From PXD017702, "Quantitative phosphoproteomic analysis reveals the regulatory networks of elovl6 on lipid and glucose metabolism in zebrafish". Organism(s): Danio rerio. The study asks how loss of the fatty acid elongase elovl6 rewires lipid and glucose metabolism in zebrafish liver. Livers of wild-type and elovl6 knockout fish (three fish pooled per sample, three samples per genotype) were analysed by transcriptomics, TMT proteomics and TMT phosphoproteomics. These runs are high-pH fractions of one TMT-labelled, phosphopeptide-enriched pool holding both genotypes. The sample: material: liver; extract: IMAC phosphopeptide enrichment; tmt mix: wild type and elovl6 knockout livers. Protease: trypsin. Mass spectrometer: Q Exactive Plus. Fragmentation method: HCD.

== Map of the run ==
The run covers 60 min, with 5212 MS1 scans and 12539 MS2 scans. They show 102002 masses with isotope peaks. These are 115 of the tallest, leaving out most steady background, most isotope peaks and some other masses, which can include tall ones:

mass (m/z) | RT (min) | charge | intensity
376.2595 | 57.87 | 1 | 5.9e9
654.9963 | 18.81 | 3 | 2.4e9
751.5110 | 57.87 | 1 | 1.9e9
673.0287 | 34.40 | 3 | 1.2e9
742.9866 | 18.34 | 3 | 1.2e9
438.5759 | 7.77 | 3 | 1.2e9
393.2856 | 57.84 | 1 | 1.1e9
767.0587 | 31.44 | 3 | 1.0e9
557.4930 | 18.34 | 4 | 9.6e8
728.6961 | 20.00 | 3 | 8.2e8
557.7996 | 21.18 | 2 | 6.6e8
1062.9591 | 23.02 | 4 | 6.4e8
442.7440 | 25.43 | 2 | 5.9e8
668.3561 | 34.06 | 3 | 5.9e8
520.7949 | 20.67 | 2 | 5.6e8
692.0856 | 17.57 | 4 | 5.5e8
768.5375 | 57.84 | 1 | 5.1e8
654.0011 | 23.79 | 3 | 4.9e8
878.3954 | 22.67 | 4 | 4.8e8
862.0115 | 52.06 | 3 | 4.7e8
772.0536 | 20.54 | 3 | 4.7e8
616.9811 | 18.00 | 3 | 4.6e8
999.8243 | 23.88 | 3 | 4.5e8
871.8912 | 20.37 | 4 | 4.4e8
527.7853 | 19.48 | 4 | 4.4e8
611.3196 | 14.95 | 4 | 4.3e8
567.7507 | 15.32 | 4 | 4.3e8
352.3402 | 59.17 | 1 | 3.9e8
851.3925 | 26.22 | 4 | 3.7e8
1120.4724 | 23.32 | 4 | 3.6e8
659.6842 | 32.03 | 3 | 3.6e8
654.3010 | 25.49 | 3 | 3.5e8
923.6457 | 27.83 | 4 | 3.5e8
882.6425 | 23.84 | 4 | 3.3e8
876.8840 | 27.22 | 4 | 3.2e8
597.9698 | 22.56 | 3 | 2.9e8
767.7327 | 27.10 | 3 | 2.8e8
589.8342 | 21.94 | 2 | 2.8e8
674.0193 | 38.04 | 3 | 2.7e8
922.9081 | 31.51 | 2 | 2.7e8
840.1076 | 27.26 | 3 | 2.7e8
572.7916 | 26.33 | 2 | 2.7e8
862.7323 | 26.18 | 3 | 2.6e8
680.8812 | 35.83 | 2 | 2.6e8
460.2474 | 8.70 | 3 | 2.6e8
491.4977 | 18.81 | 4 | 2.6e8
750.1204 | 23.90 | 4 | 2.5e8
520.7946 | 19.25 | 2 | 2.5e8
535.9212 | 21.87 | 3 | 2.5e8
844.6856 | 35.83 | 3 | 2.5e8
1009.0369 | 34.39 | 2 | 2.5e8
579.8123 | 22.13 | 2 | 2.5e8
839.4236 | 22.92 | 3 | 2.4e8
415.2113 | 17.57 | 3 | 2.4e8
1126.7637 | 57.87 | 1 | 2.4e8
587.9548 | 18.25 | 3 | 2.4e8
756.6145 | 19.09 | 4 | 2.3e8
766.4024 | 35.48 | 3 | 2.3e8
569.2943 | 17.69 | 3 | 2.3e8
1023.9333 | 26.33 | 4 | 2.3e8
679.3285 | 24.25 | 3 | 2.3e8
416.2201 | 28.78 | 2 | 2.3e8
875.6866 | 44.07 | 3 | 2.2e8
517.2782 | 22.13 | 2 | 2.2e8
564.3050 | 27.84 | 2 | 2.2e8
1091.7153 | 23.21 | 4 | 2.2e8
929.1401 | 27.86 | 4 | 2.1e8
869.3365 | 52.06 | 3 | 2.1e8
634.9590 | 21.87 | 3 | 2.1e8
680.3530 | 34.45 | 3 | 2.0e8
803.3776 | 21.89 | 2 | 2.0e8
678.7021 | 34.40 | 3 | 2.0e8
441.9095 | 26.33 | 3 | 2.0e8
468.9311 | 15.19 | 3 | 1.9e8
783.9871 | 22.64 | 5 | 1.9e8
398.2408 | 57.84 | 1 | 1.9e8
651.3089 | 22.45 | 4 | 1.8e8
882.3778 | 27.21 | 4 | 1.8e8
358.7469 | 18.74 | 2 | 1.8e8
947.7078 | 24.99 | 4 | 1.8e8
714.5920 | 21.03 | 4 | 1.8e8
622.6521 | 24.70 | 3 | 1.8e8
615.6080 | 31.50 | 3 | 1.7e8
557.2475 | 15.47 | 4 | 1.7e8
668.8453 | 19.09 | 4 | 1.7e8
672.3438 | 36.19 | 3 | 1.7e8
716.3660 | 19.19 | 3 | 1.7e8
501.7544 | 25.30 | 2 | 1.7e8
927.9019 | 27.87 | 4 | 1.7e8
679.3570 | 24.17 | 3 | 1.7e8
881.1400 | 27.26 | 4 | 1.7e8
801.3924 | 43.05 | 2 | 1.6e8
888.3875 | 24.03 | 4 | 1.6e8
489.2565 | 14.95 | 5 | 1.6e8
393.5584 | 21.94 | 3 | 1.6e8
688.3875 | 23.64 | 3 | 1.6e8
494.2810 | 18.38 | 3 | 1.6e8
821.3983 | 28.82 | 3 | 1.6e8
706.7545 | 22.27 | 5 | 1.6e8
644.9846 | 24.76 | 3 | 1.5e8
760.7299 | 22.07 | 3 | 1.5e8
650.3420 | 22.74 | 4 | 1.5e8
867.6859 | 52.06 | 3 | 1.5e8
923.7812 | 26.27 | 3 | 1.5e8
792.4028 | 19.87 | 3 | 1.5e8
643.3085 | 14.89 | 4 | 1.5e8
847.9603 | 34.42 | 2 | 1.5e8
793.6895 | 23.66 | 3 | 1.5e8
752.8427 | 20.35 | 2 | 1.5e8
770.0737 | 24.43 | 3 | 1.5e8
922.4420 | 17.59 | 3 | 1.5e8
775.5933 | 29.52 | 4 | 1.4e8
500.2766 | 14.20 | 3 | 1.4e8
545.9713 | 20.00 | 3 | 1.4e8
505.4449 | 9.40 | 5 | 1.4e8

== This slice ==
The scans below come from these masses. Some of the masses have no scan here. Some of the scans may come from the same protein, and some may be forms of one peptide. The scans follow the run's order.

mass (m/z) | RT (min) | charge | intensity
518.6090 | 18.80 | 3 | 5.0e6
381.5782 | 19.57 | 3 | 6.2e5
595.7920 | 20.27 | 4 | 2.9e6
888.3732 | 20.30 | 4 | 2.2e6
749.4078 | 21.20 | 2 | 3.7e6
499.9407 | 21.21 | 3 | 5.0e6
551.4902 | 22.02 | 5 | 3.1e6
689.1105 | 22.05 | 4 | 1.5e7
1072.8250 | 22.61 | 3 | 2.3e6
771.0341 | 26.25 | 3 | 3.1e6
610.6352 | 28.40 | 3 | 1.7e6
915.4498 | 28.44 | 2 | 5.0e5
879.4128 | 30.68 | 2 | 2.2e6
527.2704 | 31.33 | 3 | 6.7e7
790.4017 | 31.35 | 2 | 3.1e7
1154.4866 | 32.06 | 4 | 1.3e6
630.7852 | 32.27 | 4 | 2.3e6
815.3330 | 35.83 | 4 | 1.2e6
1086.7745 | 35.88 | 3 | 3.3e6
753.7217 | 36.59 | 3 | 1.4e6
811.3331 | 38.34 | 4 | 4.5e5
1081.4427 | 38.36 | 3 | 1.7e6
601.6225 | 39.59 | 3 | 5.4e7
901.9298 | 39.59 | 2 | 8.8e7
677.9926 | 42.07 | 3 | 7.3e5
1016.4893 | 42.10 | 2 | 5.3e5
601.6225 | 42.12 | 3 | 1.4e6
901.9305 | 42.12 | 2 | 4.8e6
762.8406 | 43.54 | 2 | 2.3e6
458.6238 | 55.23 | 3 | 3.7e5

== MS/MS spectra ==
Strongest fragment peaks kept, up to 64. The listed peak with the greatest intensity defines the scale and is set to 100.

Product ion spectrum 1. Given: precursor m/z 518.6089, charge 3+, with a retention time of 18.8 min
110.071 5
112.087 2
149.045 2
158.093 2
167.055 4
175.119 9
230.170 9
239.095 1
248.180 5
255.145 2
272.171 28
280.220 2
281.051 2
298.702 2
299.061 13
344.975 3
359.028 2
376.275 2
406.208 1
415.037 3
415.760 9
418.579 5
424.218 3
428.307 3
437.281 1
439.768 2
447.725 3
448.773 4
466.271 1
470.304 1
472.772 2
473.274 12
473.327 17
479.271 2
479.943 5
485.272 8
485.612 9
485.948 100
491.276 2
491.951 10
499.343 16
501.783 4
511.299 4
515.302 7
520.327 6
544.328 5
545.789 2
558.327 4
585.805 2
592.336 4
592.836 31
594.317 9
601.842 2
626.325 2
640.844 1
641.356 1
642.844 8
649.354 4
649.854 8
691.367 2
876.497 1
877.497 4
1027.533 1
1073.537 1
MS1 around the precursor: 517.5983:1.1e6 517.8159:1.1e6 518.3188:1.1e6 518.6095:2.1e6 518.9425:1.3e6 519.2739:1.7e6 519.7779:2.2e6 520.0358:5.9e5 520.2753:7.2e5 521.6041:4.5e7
Possible sequences:
1) [TMT6plex]-K[TMT6plex]QDDGLS[Phospho]PR (firm)
Matched peaks: {"112.087": "imm R-NH3", "158.093": "y1-NH3", "175.119": "y1", "230.170": "intact tag", "255.145": "y2-NH3", "272.171": "y2", "415.760": "b3++", "473.274": "b4++", "485.948": "precursor-H3PO4+++", "501.783": "b5++", "511.299": "y5-H3PO4", "558.327": "b6++", "592.836": "b7-H3PO4++", "626.325": "y6-H3PO4"}

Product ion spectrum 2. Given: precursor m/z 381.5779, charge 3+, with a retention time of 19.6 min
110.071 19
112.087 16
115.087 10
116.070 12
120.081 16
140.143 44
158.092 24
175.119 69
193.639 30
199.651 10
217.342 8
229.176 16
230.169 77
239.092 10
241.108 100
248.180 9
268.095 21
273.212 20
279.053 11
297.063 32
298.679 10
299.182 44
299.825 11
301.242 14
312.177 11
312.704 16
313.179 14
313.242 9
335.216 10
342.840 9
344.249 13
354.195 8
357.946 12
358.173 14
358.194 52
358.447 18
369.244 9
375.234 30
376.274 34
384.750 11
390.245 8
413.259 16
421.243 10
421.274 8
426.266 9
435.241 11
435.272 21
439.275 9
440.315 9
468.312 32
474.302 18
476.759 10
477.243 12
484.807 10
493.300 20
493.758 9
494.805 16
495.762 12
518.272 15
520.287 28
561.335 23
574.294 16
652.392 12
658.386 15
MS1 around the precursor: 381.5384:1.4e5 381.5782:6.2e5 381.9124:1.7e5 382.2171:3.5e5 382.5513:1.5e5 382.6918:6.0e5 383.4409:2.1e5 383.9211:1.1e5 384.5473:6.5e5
Possible sequences:
1) [TMT6plex]-RVPSVTVR (firm)
Matched peaks: {"112.087": "imm R-NH3", "158.092": "y1-NH3", "175.119": "y1", "193.639": "b1++", "230.169": "intact tag", "335.216": "b4++", "375.234": "y3", "384.750": "b5++", "426.266": "b6-H2O++", "435.272": "b6++", "468.312": "b2-NH3", "474.302": "y4", "484.807": "b7++", "561.335": "y5", "652.392": "b4-NH3", "658.386": "y6"}

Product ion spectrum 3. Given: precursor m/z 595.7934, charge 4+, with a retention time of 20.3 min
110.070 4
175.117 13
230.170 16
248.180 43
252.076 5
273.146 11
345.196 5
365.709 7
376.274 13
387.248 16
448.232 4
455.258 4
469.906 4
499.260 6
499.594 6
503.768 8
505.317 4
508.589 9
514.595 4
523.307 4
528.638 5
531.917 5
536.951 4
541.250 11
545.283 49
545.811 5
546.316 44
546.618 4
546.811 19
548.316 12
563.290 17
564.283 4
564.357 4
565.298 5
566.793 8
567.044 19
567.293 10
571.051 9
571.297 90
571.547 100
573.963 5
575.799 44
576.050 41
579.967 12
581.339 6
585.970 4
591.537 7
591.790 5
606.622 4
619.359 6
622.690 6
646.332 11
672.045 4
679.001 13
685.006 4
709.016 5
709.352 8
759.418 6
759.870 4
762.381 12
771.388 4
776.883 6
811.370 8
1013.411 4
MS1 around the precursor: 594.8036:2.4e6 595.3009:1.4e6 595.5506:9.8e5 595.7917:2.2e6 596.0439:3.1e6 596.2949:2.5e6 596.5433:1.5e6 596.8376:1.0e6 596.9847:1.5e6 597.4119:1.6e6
Possible sequences: unidentified

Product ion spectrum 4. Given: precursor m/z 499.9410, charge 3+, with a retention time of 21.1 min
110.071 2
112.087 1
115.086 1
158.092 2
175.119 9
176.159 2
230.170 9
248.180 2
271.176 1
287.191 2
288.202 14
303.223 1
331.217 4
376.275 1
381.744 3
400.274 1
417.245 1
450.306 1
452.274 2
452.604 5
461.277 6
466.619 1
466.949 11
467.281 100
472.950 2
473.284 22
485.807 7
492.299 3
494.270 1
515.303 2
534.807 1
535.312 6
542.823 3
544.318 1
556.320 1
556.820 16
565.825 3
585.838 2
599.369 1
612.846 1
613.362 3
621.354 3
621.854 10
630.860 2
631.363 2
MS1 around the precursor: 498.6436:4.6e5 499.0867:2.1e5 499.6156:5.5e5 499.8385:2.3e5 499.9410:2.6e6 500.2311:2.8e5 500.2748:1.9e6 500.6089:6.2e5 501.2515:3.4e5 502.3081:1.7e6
Possible sequences:
1) [TMT6plex]-TPS[Phospho]K[TMT6plex]EELR (good)
2) [TMT6plex]-T[Phospho]PSK[TMT6plex]EELR (speculative)
Matched peaks under the best match: {"112.087": "imm R-NH3", "158.092": "y1-NH3", "175.119": "y1", "230.170": "intact tag", "271.176": "y2-NH3", "288.202": "y2", "303.223": "a1", "331.217": "b1", "400.274": "a2", "417.245": "y3", "452.274": "y5++", "467.281": "precursor-H3PO4+++", "492.299": "b5-H3PO4++", "535.312": "y7-H3PO4++", "556.820": "b6-H3PO4++", "613.362": "b7-H3PO4++"}

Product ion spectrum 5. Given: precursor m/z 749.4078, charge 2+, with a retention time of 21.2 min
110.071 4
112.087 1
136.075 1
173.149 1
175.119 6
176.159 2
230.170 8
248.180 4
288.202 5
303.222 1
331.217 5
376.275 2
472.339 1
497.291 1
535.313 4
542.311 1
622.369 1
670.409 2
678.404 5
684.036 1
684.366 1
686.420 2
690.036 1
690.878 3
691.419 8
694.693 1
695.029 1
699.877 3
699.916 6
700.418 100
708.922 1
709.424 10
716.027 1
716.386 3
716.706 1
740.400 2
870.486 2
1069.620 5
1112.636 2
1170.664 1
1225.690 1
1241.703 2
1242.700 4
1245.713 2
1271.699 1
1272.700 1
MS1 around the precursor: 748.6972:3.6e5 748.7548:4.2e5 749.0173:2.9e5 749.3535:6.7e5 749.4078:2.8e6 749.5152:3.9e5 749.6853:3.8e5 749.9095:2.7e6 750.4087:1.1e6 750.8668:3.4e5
Same neutral mass as scan 4, in a different charge state and at about the same time. The peaks in common include that scan's b1, y1 and y2.
Possible sequences:
1) [TMT6plex]-TPS[Phospho]K[TMT6plex]EELR (firm)
Matched peaks: {"112.087": "imm R-NH3", "175.119": "y1", "230.170": "intact tag", "288.202": "y2", "303.222": "a1", "331.217": "b1", "497.291": "b3-H3PO4", "535.313": "y7-H3PO4++", "700.418": "precursor-H3PO4++", "740.400": "precursor-H2O++", "1069.620": "y7-H3PO4", "1112.636": "b6-H3PO4"}

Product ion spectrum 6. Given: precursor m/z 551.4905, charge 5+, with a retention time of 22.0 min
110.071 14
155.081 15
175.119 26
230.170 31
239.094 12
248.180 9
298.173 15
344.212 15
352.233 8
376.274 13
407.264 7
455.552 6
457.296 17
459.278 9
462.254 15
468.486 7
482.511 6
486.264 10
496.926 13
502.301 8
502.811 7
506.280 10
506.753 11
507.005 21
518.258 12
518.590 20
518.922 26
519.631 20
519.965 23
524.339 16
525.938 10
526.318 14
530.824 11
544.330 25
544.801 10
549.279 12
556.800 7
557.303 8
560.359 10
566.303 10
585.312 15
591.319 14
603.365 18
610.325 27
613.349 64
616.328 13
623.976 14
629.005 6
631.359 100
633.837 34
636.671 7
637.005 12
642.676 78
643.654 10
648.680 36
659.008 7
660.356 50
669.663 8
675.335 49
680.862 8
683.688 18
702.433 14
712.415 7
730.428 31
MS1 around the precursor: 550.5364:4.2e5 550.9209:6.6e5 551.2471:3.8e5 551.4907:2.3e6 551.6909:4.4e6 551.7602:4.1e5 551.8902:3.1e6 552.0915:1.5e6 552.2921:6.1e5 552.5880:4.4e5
Possible sequences:
1) [TMT6plex]-GGLSSVPGPTGRPPPPSRS[Phospho]PGPPHR (fair)
2) [TMT6plex]-GGLSSVPGPTGRPPPPS[Phospho]RSPGPPHR (speculative)
Matched peaks under the best match: {"110.071": "imm H", "175.119": "y1", "230.170": "intact tag", "344.212": "b2", "457.296": "b3", "506.280": "y4", "526.318": "b4-H2O", "544.330": "b4", "566.303": "int PGPTGR", "603.365": "a5", "613.349": "b5-H2O", "623.976": "y17+++", "631.359": "b5", "660.356": "y6", "675.335": "y19+++", "680.862": "y13-H3PO4++", "702.433": "a6", "712.415": "b6-H2O", "730.428": "b6"}

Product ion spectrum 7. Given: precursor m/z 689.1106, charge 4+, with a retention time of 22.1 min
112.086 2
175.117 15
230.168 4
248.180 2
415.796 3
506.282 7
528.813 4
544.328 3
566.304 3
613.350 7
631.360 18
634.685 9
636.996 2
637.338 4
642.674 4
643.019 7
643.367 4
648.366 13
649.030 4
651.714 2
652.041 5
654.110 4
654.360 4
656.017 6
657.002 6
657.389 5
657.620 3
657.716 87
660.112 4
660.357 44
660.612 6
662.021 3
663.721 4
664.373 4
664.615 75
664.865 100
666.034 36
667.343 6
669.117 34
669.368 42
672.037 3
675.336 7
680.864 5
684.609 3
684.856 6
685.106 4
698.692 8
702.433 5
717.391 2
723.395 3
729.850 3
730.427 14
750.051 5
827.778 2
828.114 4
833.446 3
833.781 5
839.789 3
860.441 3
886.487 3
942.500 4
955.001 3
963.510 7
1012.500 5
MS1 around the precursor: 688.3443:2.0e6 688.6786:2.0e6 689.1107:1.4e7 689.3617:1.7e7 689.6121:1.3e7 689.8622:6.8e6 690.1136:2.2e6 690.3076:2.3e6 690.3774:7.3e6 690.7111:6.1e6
Possible sequences:
1) [TMT6plex]-GGLSSVPGPTGRPPPPSRS[Phospho]PGPPHR (good)
2) [TMT6plex]-GGLSSVPGPTGRPPPPS[Phospho]RSPGPPHR (speculative)
Matched peaks under the best match: {"112.086": "imm R-NH3", "175.117": "y1", "230.168": "intact tag", "506.282": "y4", "544.328": "b4", "566.304": "int PGPTGR", "613.350": "b5-H2O", "631.360": "b5", "648.366": "b12++", "660.357": "y6", "664.615": "precursor-H3PO4++++", "664.865": "precursor-H3PO4++++ M+1", "675.336": "y19+++", "680.864": "y13-H3PO4++", "684.609": "precursor-H2O++++", "684.856": "precursor-NH3++++", "685.106": "precursor-NH3++++ M+1", "698.692": "b19+++", "702.433": "a6", "729.850": "y13++", "730.427": "b6", "750.051": "b21+++", "860.441": "b24+++", "963.510": "y19-H3PO4++", "1012.500": "y19++"}

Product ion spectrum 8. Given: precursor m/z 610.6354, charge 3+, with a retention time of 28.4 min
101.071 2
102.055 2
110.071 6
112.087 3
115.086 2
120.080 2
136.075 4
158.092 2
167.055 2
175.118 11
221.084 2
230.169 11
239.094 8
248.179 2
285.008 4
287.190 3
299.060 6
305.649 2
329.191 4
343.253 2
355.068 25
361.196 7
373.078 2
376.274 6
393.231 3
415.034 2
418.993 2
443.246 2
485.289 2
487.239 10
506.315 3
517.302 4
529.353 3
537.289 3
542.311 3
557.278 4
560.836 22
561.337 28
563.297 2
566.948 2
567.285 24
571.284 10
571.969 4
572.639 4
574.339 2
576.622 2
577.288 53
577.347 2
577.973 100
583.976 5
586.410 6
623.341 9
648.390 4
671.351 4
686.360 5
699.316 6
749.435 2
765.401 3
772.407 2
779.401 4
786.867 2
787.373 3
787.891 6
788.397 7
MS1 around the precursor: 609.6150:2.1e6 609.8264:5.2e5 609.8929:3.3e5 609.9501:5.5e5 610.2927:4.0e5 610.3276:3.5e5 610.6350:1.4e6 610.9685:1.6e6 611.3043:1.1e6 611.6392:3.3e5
Possible sequences:
1) [TMT6plex]-YIAATQRPDGS[Phospho]WR (firm)
Matched peaks: {"101.071": "imm Q", "112.087": "imm R-NH3", "136.075": "imm Y", "158.092": "y1-NH3", "175.118": "y1", "230.169": "intact tag", "361.196": "y2", "393.231": "b1", "487.239": "y4-H3PO4", "506.315": "b2", "517.302": "b7++", "577.347": "b3", "577.973": "precursor-H3PO4+++", "623.341": "b9++", "648.390": "b4", "686.360": "b11-H3PO4++", "699.316": "y6-H3PO4", "749.435": "b5", "779.401": "b12-H3PO4++"}

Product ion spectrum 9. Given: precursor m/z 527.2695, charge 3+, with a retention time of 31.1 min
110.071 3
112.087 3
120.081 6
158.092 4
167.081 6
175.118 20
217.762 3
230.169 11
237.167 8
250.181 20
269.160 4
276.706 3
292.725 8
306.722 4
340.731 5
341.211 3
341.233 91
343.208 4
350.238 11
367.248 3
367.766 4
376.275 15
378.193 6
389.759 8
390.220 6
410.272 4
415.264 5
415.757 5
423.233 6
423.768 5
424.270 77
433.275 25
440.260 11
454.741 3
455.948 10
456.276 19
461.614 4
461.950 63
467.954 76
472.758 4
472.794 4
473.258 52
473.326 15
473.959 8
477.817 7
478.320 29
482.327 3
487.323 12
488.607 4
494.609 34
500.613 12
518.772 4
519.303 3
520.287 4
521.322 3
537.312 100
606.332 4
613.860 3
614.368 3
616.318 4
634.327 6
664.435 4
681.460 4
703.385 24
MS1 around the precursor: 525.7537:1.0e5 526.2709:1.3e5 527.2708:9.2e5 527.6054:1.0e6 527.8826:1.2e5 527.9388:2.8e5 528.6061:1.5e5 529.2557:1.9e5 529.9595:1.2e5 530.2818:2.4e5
Possible sequences:
1) [TMT6plex]-LRLS[Phospho]PS[Phospho]PPPAR (firm)
Matched peaks: {"112.087": "imm R-NH3", "158.092": "y1-NH3", "175.118": "y1", "230.169": "intact tag", "250.181": "b2++", "269.160": "y5++", "306.722": "b3++", "341.233": "b4-H3PO4++", "343.208": "y3", "389.759": "b5-H3PO4++", "390.220": "b4++", "423.233": "y4-NH3", "440.260": "y4", "473.258": "b6-H3PO4++", "482.327": "b2-NH3", "494.609": "precursor-H3PO4+++", "520.287": "y5-NH3", "537.312": "y5", "606.332": "y6-H3PO4", "681.460": "b4-H3PO4", "703.385": "y7-H3PO4"}

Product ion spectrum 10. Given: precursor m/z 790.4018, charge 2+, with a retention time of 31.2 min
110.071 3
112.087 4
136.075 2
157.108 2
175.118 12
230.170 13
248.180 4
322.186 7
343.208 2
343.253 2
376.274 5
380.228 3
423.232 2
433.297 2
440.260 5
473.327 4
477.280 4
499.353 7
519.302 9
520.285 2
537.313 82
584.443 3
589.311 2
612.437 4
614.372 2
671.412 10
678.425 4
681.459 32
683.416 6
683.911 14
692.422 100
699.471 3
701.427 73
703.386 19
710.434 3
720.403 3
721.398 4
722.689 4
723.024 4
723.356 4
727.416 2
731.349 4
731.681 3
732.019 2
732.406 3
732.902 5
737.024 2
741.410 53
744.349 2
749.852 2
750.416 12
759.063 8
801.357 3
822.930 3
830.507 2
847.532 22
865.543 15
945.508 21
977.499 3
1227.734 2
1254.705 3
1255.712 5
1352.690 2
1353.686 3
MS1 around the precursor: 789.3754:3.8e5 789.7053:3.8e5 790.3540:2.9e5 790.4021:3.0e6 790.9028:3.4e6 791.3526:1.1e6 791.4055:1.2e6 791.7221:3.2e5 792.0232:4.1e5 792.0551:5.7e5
The same neutral mass as scan 9, in a different charge state and at about the same time. Shared peaks include scan 9's y1, y3, y4 and y5.
Possible sequences:
1) [TMT6plex]-LRLS[Phospho]PS[Phospho]PPPAR (firm)
Matched peaks: {"112.087": "imm R-NH3", "157.108": "y1-H2O", "175.118": "y1", "230.170": "intact tag", "343.208": "y3", "343.253": "b1", "423.232": "y4-NH3", "440.260": "y4", "499.353": "b2", "520.285": "y5-NH3", "537.313": "y5", "584.443": "a3", "612.437": "b3", "681.459": "b4-H3PO4", "703.386": "y7-H3PO4", "741.410": "precursor-H3PO4++", "801.357": "y7", "945.508": "b6-H3PO4"}

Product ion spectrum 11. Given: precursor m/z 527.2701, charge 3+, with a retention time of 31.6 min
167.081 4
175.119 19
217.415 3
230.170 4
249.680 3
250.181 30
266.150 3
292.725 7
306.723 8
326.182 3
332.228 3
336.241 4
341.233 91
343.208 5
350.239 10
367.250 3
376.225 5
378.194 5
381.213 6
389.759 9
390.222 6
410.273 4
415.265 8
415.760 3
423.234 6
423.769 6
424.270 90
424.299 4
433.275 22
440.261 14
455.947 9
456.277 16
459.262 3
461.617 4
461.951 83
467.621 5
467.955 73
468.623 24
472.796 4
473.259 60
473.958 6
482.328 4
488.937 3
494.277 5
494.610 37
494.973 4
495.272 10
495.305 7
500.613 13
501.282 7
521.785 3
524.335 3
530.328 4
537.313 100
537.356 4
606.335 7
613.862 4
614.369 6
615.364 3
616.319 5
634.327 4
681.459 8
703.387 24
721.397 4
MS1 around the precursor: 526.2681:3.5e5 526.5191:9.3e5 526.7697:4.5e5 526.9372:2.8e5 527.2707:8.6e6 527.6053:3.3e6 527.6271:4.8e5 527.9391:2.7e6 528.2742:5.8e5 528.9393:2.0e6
The same neutral mass as scan 10, in a different charge state and at about the same time. Recurring here: scan 10's y1, y3, y4 and y5.
Possible sequences:
1) [TMT6plex]-LRLS[Phospho]PS[Phospho]PPPAR (firm)
Matched peaks: {"175.119": "y1", "230.170": "intact tag", "250.181": "b2++", "266.150": "int PPA", "306.723": "b3++", "326.182": "y3-NH3", "341.233": "b4-H3PO4++", "343.208": "y3", "381.213": "b4-H2O++", "389.759": "b5-H3PO4++", "390.222": "b4++", "423.234": "y4-NH3", "440.261": "y4", "473.259": "b6-H3PO4++", "482.328": "b2-NH3", "494.610": "precursor-H3PO4+++", "521.785": "b7-H3PO4++", "537.313": "y5", "606.335": "y6-H3PO4", "681.459": "b4-H3PO4", "703.387": "y7-H3PO4"}

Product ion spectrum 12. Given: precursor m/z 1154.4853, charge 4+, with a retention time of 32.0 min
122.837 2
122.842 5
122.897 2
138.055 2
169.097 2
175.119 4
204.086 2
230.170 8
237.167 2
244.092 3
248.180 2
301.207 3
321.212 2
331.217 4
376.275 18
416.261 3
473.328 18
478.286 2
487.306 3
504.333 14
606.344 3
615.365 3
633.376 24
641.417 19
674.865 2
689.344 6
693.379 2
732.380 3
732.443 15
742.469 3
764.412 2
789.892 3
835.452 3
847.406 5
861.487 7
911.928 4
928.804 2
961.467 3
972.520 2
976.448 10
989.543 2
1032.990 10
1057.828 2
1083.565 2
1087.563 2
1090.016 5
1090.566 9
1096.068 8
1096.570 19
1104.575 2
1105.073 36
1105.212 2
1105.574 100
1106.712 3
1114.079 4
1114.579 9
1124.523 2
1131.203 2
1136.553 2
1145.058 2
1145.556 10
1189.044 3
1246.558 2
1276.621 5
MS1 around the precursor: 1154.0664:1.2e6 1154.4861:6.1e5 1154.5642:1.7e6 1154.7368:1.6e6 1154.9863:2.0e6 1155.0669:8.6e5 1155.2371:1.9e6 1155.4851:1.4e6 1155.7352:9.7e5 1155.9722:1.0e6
Possible sequences:
1) [TMT6plex]-TWGDGSSAK[TMT6plex]DDDEEINS[Phospho]EDDM[Oxidation]DENEGDDQEVEQK[TMT6plex] (firm)
Matched peaks: {"230.170": "intact tag", "331.217": "b1", "376.275": "y1", "487.306": "y2-NH3", "504.333": "y2", "615.365": "y3-H2O", "633.376": "y3", "674.865": "b9++", "689.344": "b4", "732.380": "b10++", "732.443": "y4", "789.892": "b11++", "847.406": "b12++", "861.487": "y5", "911.928": "b13++", "972.520": "y6-NH3", "976.448": "b14++", "989.543": "y6", "1032.990": "b15++", "1090.016": "b16++", "1104.575": "y7", "1124.523": "b17-H3PO4++", "1189.044": "b18-H3PO4++", "1246.558": "b19-H3PO4++", "1276.621": "y9"}

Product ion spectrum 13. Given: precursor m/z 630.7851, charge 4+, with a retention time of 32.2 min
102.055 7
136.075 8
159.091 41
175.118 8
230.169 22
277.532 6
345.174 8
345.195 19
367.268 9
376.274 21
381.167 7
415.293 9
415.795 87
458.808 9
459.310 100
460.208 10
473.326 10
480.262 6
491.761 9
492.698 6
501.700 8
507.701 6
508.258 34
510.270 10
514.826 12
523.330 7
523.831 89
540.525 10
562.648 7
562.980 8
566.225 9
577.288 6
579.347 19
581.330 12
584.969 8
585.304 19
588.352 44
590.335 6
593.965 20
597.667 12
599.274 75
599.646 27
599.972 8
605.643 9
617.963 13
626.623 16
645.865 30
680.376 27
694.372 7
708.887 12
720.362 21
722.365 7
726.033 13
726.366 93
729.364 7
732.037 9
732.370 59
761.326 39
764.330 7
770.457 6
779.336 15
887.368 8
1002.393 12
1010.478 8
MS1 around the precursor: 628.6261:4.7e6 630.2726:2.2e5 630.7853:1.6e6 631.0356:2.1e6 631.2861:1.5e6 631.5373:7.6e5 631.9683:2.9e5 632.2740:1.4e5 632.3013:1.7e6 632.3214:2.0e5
Possible sequences:
1) [TMT6plex]-DYS[Phospho]SDWS[Phospho]DEESPK[TMT6plex]K[TMT6plex] (tentative)
2) [TMT6plex]-DYSS[Phospho]DWS[Phospho]DEESPK[TMT6plex]K[TMT6plex] (speculative)
Matched peaks under the best match: {"102.055": "imm E", "136.075": "imm Y", "159.091": "imm W", "230.169": "intact tag", "277.532": "y3+++", "345.195": "b1", "367.268": "y2++", "376.274": "y1", "415.795": "y3++", "459.310": "y4++", "480.262": "a2", "508.258": "b2", "514.826": "y5-H2O++", "523.831": "y5++", "579.347": "y6-H2O++", "588.352": "y6++", "645.865": "y7++", "680.376": "y8-H3PO4++", "720.362": "y8-H2O++", "729.364": "y8++", "779.336": "b5-H3PO4"}

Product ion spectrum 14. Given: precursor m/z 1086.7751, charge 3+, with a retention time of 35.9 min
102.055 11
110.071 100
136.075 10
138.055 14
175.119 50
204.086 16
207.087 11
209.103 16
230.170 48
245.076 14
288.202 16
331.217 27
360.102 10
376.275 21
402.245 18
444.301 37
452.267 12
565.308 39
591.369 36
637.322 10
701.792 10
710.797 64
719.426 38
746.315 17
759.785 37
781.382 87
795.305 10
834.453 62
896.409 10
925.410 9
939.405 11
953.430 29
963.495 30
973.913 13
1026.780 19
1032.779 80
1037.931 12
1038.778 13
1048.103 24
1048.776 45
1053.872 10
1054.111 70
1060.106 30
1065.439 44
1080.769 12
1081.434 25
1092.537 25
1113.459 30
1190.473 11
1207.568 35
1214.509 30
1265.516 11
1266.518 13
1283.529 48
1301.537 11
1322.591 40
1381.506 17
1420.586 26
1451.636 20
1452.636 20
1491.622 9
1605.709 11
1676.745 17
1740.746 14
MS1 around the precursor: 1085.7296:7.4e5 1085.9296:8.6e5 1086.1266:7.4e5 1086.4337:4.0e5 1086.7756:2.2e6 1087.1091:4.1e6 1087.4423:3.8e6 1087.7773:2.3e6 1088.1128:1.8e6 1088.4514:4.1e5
Possible sequences:
1) [TMT6plex]-TLFQDEEDDEM[Oxidation]AAHS[Phospho]TC[Carbamidomethyl]GDSEYNLR (firm)
Matched peaks: {"102.055": "imm E", "110.071": "imm H", "136.075": "imm Y", "175.119": "y1", "209.103": "int AH", "230.170": "intact tag", "245.076": "int DE", "288.202": "y2", "331.217": "b1", "360.102": "int EDD", "402.245": "y3", "444.301": "b2", "565.308": "y4", "591.369": "b3", "710.797": "y12-H3PO4++", "719.426": "b4", "746.315": "y13-H3PO4++", "759.785": "y12++", "781.382": "y6", "795.305": "y13++", "834.453": "b5", "896.409": "y7", "939.405": "b14++", "953.430": "y8", "963.495": "b6", "973.913": "b15-H3PO4++", "1054.111": "precursor-H3PO4+++", "1065.439": "precursor-CH4SO+++", "1080.769": "precursor-H2O+++", "1092.537": "b7", "1113.459": "y9", "1190.473": "b19-H3PO4++", "1207.568": "b8", "1214.509": "y10", "1283.529": "y11-H3PO4", "1322.591": "b9", "1381.506": "y11", "1420.586": "y12-H3PO4", "1451.636": "b10", "1452.636": "b10 M+1", "1491.622": "y13-H3PO4", "1605.709": "b12-CH4SO", "1676.745": "b13-CH4SO", "1740.746": "b13"}

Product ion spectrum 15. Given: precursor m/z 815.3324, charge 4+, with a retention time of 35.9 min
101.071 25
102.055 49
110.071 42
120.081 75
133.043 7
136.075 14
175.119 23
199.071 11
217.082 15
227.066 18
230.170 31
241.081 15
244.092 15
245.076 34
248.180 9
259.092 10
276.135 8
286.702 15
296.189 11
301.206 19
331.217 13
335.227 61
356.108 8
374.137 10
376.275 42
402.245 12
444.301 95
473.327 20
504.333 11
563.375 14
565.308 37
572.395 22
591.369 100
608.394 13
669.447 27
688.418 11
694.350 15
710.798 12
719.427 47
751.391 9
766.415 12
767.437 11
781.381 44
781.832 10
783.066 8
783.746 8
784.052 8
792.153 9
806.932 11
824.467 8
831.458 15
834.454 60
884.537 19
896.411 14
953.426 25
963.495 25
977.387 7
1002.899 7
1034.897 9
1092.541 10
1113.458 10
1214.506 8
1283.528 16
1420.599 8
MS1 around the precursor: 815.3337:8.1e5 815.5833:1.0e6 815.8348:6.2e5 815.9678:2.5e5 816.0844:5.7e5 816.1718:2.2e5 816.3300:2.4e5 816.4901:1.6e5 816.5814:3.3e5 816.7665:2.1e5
Same neutral mass as scan 14, in a different charge state and at about the same time. Shared peaks include that scan's y1, y3, y4, y6, y7, y8, y9 and y10.
Possible sequences:
1) [TMT6plex]-TLFQDEEDDEM[Oxidation]AAHS[Phospho]TC[Carbamidomethyl]GDSEYNLR (good)
Matched peaks: {"101.071": "imm Q", "102.055": "imm E", "110.071": "imm H", "120.081": "imm F", "133.043": "imm C(cam)", "136.075": "imm Y", "175.119": "y1", "199.071": "int SE-H2O", "217.082": "int SE", "227.066": "int DE-H2O", "230.170": "intact tag", "241.081": "int EE-H2O", "244.092": "int QD", "245.076": "int DE", "259.092": "int EE", "276.135": "int FQ", "331.217": "b1", "402.245": "y3", "444.301": "b2", "563.375": "a3", "565.308": "y4", "591.369": "b3", "694.350": "y5", "710.798": "y12-H3PO4++", "719.427": "b4", "781.381": "y6", "781.832": "y14-H3PO4++", "834.454": "b5", "896.411": "y7", "953.426": "y8", "963.495": "b6", "977.387": "y17-H3PO4++", "1034.897": "y18-H3PO4++", "1092.541": "b7", "1113.458": "y9", "1214.506": "y10", "1283.528": "y11-H3PO4", "1420.599": "y12-H3PO4"}

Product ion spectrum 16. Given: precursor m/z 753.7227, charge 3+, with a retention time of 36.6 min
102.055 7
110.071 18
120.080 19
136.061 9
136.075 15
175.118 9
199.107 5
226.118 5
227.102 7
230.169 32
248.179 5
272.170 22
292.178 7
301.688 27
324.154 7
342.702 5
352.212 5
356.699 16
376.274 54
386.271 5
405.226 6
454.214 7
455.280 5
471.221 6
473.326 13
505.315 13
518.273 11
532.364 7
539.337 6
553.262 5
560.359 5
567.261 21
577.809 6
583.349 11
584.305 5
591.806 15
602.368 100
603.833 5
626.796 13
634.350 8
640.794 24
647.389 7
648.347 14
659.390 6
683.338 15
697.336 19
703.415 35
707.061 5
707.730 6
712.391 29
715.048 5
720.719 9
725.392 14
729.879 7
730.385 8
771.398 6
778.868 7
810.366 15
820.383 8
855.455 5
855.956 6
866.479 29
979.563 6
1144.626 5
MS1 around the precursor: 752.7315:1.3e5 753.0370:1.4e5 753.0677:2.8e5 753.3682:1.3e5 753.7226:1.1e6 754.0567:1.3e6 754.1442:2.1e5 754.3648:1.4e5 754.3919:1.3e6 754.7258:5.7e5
Possible sequences:
1) [TMT6plex]-RQS[Phospho]EPPEFIYTPEK[TMT6plex] (firm)
Matched peaks: {"102.055": "imm E", "120.080": "imm F", "136.075": "imm Y", "199.107": "int TP", "227.102": "int EP", "230.169": "intact tag", "292.178": "b3-H3PO4++", "301.688": "y3++", "324.154": "int EPP", "352.212": "y4++", "356.699": "b4-H3PO4++", "376.274": "y1", "386.271": "b1", "405.226": "b5-H3PO4++", "454.214": "b5++", "471.221": "int PPEF", "505.315": "y2", "518.273": "b7-H3PO4++", "553.262": "int EFIY", "567.261": "b7++", "583.349": "b3-H3PO4", "584.305": "int PPEFI", "591.806": "b8-H3PO4++", "602.368": "y3", "640.794": "b8++", "648.347": "b9-H3PO4++", "697.336": "b9++", "703.415": "y4", "712.391": "b4-H3PO4", "725.392": "y10++", "729.879": "b10-H3PO4++", "730.385": "b10-H3PO4++ M+1", "778.868": "b10++", "810.366": "b4", "820.383": "b11-H2O++", "866.479": "y5", "979.563": "y6"}

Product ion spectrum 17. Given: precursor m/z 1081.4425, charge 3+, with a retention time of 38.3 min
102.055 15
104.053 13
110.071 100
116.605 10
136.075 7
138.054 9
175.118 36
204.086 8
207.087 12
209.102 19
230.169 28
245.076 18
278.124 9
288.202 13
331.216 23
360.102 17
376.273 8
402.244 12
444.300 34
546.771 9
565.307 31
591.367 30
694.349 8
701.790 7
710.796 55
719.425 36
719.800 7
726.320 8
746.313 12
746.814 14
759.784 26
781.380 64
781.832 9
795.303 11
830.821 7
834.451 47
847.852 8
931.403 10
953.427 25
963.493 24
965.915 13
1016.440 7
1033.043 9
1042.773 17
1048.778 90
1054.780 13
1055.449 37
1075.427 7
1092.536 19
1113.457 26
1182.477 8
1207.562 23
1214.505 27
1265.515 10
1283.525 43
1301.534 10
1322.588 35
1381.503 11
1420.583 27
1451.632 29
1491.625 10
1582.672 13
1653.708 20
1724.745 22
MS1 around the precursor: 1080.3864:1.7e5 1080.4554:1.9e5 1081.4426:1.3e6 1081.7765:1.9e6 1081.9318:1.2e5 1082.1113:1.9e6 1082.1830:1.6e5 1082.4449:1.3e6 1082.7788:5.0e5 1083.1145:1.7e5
Compared with scan 15, this peptide measures about 15.99 Da lighter. The peaks in common include scan 15's y1, y3, y4, y5, y6, y8, y9 and y10.
Possible sequences:
1) [TMT6plex]-TLFQDEEDDEMAAHS[Phospho]TC[Carbamidomethyl]GDSEYNLR (firm)
Matched peaks: {"102.055": "imm E", "104.053": "imm M", "110.071": "imm H", "136.075": "imm Y", "175.118": "y1", "209.102": "int AH", "230.169": "intact tag", "245.076": "int DE", "288.202": "y2", "331.216": "b1", "360.102": "int EDD", "402.244": "y3", "444.300": "b2", "565.307": "y4", "591.367": "b3", "694.349": "y5", "710.796": "y12-H3PO4++", "719.425": "b4", "746.313": "y13-H3PO4++", "746.814": "y13-H3PO4++ M+1", "759.784": "y12++", "781.380": "y6", "781.832": "y14-H3PO4++", "795.303": "y13++", "830.821": "y14++", "834.451": "b5", "931.403": "b14++", "953.427": "y8", "963.493": "b6", "965.915": "b15-H3PO4++", "1016.440": "b16-H3PO4++", "1048.778": "precursor-H3PO4+++", "1075.427": "precursor-H2O+++", "1092.536": "b7", "1113.457": "y9", "1182.477": "b19-H3PO4++", "1207.562": "b8", "1214.505": "y10", "1283.525": "y11-H3PO4", "1322.588": "b9", "1381.503": "y11", "1420.583": "y12-H3PO4", "1451.632": "b10", "1491.625": "y13-H3PO4", "1582.672": "b11", "1653.708": "b12", "1724.745": "b13"}

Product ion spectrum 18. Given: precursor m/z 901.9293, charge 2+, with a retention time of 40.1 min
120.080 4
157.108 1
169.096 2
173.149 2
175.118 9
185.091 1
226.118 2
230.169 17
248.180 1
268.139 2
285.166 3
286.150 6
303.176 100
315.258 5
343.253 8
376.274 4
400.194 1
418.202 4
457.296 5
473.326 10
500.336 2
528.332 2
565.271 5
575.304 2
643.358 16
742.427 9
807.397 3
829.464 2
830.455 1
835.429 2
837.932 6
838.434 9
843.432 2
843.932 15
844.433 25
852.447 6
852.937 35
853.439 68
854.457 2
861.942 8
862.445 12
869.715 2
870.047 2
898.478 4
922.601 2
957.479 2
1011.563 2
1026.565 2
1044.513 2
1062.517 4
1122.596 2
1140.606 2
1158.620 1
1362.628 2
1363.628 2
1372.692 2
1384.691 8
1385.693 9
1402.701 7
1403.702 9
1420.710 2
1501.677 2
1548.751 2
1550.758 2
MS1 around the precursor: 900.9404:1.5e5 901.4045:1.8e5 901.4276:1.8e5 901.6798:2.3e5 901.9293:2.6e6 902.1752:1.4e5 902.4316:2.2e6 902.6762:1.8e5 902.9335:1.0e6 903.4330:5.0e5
Possible sequences:
1) [TMT6plex]-INADVSS[Phospho]LEFDQR (good)
2) [TMT6plex]-INADVS[Phospho]SLEFDQR (speculative)
Matched peaks under the best match: {"120.080": "imm F", "157.108": "y1-H2O", "175.118": "y1", "230.169": "intact tag", "285.166": "y2-H2O", "286.150": "y2-NH3", "303.176": "y2", "315.258": "a1", "343.253": "b1", "400.194": "y3-H2O", "418.202": "y3", "457.296": "b2", "500.336": "a3", "528.332": "b3", "565.271": "y4", "643.358": "b4", "742.427": "b5", "807.397": "y6", "829.464": "b6", "852.937": "precursor-H3PO4++", "853.439": "precursor-H3PO4++ M+1", "898.478": "b7-H3PO4", "1011.563": "b8-H3PO4", "1062.517": "y9-H3PO4", "1140.606": "b9-H3PO4", "1362.628": "y12-H3PO4", "1363.628": "y12-H3PO4 M+1", "1402.701": "b11-H3PO4", "1403.702": "b11-H3PO4 M+1"}

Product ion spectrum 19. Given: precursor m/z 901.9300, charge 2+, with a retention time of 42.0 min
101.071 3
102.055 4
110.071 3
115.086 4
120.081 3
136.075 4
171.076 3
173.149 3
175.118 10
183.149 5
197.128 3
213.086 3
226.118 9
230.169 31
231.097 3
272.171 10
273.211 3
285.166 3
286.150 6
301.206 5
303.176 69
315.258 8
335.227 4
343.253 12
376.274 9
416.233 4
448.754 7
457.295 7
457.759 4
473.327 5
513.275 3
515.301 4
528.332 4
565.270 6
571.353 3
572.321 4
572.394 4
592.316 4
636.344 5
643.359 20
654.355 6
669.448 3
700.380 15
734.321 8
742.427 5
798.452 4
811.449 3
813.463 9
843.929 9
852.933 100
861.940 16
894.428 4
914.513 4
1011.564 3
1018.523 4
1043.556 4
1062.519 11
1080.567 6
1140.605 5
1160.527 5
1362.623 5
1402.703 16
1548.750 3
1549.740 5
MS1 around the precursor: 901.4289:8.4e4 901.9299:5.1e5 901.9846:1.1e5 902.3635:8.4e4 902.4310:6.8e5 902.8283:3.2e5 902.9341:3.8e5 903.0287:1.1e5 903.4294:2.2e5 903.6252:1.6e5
Same precursor as scan 18, but 2 min later. A modification may sit on another residue here, which would move the fragments between the two sites. Recurring here: scan 18's b1, b2, b3, b4, b5, y1, y2 and y4.
Possible sequences:
1) [TMT6plex]-INADVS[Phospho]SLEFDQR (good)
Matched peaks: {"101.071": "imm Q", "102.055": "imm E", "120.081": "imm F", "175.118": "y1", "230.169": "intact tag", "285.166": "y2-H2O", "286.150": "y2-NH3", "303.176": "y2", "315.258": "a1", "343.253": "b1", "457.295": "b2", "528.332": "b3", "565.270": "y4", "643.359": "b4", "742.427": "b5", "811.449": "b6-H3PO4", "852.933": "precursor-H3PO4++", "894.428": "y7", "1011.564": "b8-H3PO4", "1062.519": "y9-H3PO4", "1140.605": "b9-H3PO4", "1362.623": "y12-H3PO4", "1402.703": "b11-H3PO4"}

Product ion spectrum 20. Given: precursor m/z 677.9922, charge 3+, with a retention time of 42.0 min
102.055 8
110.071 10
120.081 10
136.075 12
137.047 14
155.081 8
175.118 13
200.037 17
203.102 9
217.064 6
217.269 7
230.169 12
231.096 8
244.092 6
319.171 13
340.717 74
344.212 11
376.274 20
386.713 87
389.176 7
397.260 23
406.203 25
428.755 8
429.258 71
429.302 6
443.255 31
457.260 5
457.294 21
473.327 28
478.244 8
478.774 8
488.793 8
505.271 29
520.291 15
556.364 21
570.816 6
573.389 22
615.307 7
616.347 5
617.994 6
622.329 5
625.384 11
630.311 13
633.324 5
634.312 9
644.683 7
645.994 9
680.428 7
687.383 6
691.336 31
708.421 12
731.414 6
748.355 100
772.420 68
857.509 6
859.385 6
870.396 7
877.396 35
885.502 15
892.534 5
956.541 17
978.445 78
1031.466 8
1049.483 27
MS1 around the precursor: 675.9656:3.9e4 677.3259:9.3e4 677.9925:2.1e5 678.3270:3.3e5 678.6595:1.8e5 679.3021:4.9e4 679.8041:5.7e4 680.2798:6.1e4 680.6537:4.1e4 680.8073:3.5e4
Possible sequences:
1) [TMT6plex]-NIVS[Phospho]M[Oxidation]IATEGGEVSGSR (firm)
Matched peaks: {"102.055": "imm E", "175.118": "y1", "203.102": "int TE-CO", "230.169": "intact tag", "231.096": "int TE", "244.092": "int EGG", "319.171": "y3", "344.212": "b1", "389.176": "y4-NH3", "406.203": "y4", "429.302": "a2", "457.294": "b2", "505.271": "y5", "556.364": "b3", "625.384": "b4-H3PO4", "634.312": "y6", "691.336": "y7", "748.355": "y8", "772.420": "b5-H3PO4", "859.385": "y9-H2O", "870.396": "b5", "877.396": "y9", "885.502": "b6-H3PO4", "956.541": "b7-H3PO4", "978.445": "y10", "1031.466": "y11-H2O", "1049.483": "y11"}

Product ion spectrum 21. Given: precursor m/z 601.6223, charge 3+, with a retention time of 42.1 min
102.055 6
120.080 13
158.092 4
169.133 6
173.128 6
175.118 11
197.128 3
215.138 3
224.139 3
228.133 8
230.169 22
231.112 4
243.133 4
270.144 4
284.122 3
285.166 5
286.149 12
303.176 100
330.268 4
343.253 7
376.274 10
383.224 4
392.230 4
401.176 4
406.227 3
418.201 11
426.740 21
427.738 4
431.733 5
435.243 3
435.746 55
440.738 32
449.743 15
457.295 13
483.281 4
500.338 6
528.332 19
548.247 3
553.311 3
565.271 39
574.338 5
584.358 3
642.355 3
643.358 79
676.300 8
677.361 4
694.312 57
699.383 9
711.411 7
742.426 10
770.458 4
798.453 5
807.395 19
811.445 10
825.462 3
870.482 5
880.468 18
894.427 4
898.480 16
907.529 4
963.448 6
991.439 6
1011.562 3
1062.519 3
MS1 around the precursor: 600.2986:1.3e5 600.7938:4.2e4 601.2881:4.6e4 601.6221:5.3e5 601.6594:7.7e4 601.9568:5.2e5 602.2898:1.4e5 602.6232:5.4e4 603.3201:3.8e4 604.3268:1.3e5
The same neutral mass as scan 19, at another charge and at about the same time. The peaks in common include scan 19's b2, b3, b4, b5, y1, y2, y4 and y7.
Possible sequences:
1) [TMT6plex]-INADVS[Phospho]SLEFDQR (firm)
Matched peaks: {"102.055": "imm E", "120.080": "imm F", "158.092": "y1-NH3", "175.118": "y1", "215.138": "int LE-CO", "230.169": "intact tag", "243.133": "int LE", "285.166": "y2-H2O", "286.149": "y2-NH3", "303.176": "y2", "343.253": "b1", "401.176": "y3-NH3", "418.201": "y3", "457.295": "b2", "500.338": "a3", "528.332": "b3", "548.247": "y4-NH3", "565.271": "y4", "643.358": "b4", "676.300": "y5-H2O", "694.312": "y5", "742.426": "b5", "807.395": "y6", "811.445": "b6-H3PO4", "894.427": "y7", "898.480": "b7-H3PO4", "963.448": "y8-H3PO4", "1011.562": "b8-H3PO4", "1062.519": "y9-H3PO4"}

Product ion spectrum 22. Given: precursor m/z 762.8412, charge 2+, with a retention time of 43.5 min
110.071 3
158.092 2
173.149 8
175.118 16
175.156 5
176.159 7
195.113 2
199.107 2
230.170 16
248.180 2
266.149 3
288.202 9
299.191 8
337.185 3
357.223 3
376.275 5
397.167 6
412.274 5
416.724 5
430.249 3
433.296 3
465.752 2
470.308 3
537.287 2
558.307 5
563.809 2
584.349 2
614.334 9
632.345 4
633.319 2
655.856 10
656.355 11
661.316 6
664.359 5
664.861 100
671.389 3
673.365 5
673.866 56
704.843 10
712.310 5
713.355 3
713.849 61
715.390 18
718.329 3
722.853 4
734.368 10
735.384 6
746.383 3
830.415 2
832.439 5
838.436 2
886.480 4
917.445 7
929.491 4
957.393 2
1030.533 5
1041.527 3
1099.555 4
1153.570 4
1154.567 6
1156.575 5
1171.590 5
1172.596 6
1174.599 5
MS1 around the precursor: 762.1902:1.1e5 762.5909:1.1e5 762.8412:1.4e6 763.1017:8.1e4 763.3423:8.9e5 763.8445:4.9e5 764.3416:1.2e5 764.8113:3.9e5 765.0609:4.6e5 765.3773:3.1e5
Possible sequences:
1) [TMT6plex]-S[Phospho]ISDMNLS[Phospho]LR (firm)
Matched peaks: {"158.092": "y1-NH3", "175.118": "y1", "230.170": "intact tag", "288.202": "y2", "357.223": "y3-H3PO4", "397.167": "b1", "412.274": "b2-H3PO4", "470.308": "y4-H3PO4", "584.349": "y5-H3PO4", "614.334": "b4-H3PO4", "712.310": "b4", "713.849": "precursor-H3PO4++", "715.390": "y6-H3PO4", "830.415": "y7-H3PO4", "917.445": "y8-H3PO4", "957.393": "b6", "1030.533": "y9-H3PO4"}

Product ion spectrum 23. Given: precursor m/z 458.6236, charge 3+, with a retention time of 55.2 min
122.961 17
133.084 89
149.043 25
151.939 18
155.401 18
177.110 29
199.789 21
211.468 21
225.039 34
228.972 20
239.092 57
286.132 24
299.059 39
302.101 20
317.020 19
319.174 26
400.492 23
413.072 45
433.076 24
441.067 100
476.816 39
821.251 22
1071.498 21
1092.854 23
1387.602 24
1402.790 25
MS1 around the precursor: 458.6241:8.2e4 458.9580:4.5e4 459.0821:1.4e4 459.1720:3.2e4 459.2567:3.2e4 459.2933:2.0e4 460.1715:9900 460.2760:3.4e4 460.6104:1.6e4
Possible sequences: no confident match

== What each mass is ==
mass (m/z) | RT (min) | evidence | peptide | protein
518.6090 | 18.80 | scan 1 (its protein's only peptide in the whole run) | [TMT6plex]-K[TMT6plex]QDDGLS[Phospho]PR | nat10 (rests on one peptide)
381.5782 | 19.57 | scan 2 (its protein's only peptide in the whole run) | [TMT6plex]-RVPSVTVR | brd8b (rests on one peptide)
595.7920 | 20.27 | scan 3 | unknown | -
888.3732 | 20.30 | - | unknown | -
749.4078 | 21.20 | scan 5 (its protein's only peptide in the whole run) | [TMT6plex]-TPS[Phospho]K[TMT6plex]EELR | vps50 (rests on one peptide)
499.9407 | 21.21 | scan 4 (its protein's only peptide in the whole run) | [TMT6plex]-TPS[Phospho]K[TMT6plex]EELR (site uncertain) | vps50 (rests on one peptide)
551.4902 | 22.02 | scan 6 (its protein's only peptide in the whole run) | [TMT6plex]-GGLSSVPGPTGRPPPPSRS[Phospho]PGPPHR (site uncertain) | wasb (rests on one peptide)
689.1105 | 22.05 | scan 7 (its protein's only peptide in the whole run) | [TMT6plex]-GGLSSVPGPTGRPPPPSRS[Phospho]PGPPHR (site uncertain) | wasb (rests on one peptide)
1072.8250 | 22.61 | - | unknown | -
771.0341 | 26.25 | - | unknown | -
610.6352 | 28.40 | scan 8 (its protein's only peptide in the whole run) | [TMT6plex]-YIAATQRPDGS[Phospho]WR | pym1 (rests on one peptide)
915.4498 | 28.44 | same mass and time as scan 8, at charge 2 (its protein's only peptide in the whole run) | [TMT6plex]-YIAATQRPDGS[Phospho]WR | pym1 (rests on one peptide)
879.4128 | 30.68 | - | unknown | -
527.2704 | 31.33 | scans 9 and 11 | [TMT6plex]-LRLS[Phospho]PS[Phospho]PPPAR | lmna
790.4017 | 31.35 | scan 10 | [TMT6plex]-LRLS[Phospho]PS[Phospho]PPPAR | lmna
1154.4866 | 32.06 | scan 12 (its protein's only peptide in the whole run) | [TMT6plex]-TWGDGSSAK[TMT6plex]DDDEEINS[Phospho]EDDM[Oxidation]DENEGDDQEVEQK[TMT6plex] | aatf (rests on one peptide)
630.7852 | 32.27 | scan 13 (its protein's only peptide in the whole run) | [TMT6plex]-DYS[Phospho]SDWS[Phospho]DEESPK[TMT6plex]K[TMT6plex] (site uncertain) | pacsin3 (rests on one peptide)
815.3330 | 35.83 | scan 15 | [TMT6plex]-TLFQDEEDDEM[Oxidation]AAHS[Phospho]TC[Carbamidomethyl]GDSEYNLR | lmna
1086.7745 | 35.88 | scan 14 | [TMT6plex]-TLFQDEEDDEM[Oxidation]AAHS[Phospho]TC[Carbamidomethyl]GDSEYNLR | lmna
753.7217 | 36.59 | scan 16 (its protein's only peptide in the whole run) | [TMT6plex]-RQS[Phospho]EPPEFIYTPEK[TMT6plex] | plekhg2 (rests on one peptide)
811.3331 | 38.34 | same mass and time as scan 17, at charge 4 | [TMT6plex]-TLFQDEEDDEMAAHS[Phospho]TC[Carbamidomethyl]GDSEYNLR | lmna
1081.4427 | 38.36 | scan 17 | [TMT6plex]-TLFQDEEDDEMAAHS[Phospho]TC[Carbamidomethyl]GDSEYNLR | lmna
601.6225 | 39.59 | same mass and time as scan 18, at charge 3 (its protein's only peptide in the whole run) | [TMT6plex]-INADVSS[Phospho]LEFDQR (site uncertain) | asgr1a (rests on one peptide)
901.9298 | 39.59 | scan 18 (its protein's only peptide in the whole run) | [TMT6plex]-INADVSS[Phospho]LEFDQR (site uncertain) | asgr1a (rests on one peptide)
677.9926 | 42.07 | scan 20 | [TMT6plex]-NIVS[Phospho]M[Oxidation]IATEGGEVSGSR | rasip1
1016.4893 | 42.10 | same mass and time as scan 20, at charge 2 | [TMT6plex]-NIVS[Phospho]M[Oxidation]IATEGGEVSGSR | rasip1
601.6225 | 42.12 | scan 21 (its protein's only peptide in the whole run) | [TMT6plex]-INADVS[Phospho]SLEFDQR | asgr1a (rests on one peptide)
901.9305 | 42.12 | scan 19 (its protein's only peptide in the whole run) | [TMT6plex]-INADVS[Phospho]SLEFDQR | asgr1a (rests on one peptide)
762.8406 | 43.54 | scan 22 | [TMT6plex]-S[Phospho]ISDMNLS[Phospho]LR | rasip1
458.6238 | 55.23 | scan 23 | unknown | -

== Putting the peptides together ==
- Scans 9, 10, 11, 14, 15 and 17: 2 peptides of Lamin A (lmna, B3DKC5). These scans cover residues 384-394 and 564-588 of its 659 residues.
- Scans 20 and 22: 2 peptides of Ras-interacting protein 1 isoform X1 (rasip1, A0AC58HF53). These scans cover residues 308-317 and 342-358 of its 989 residues.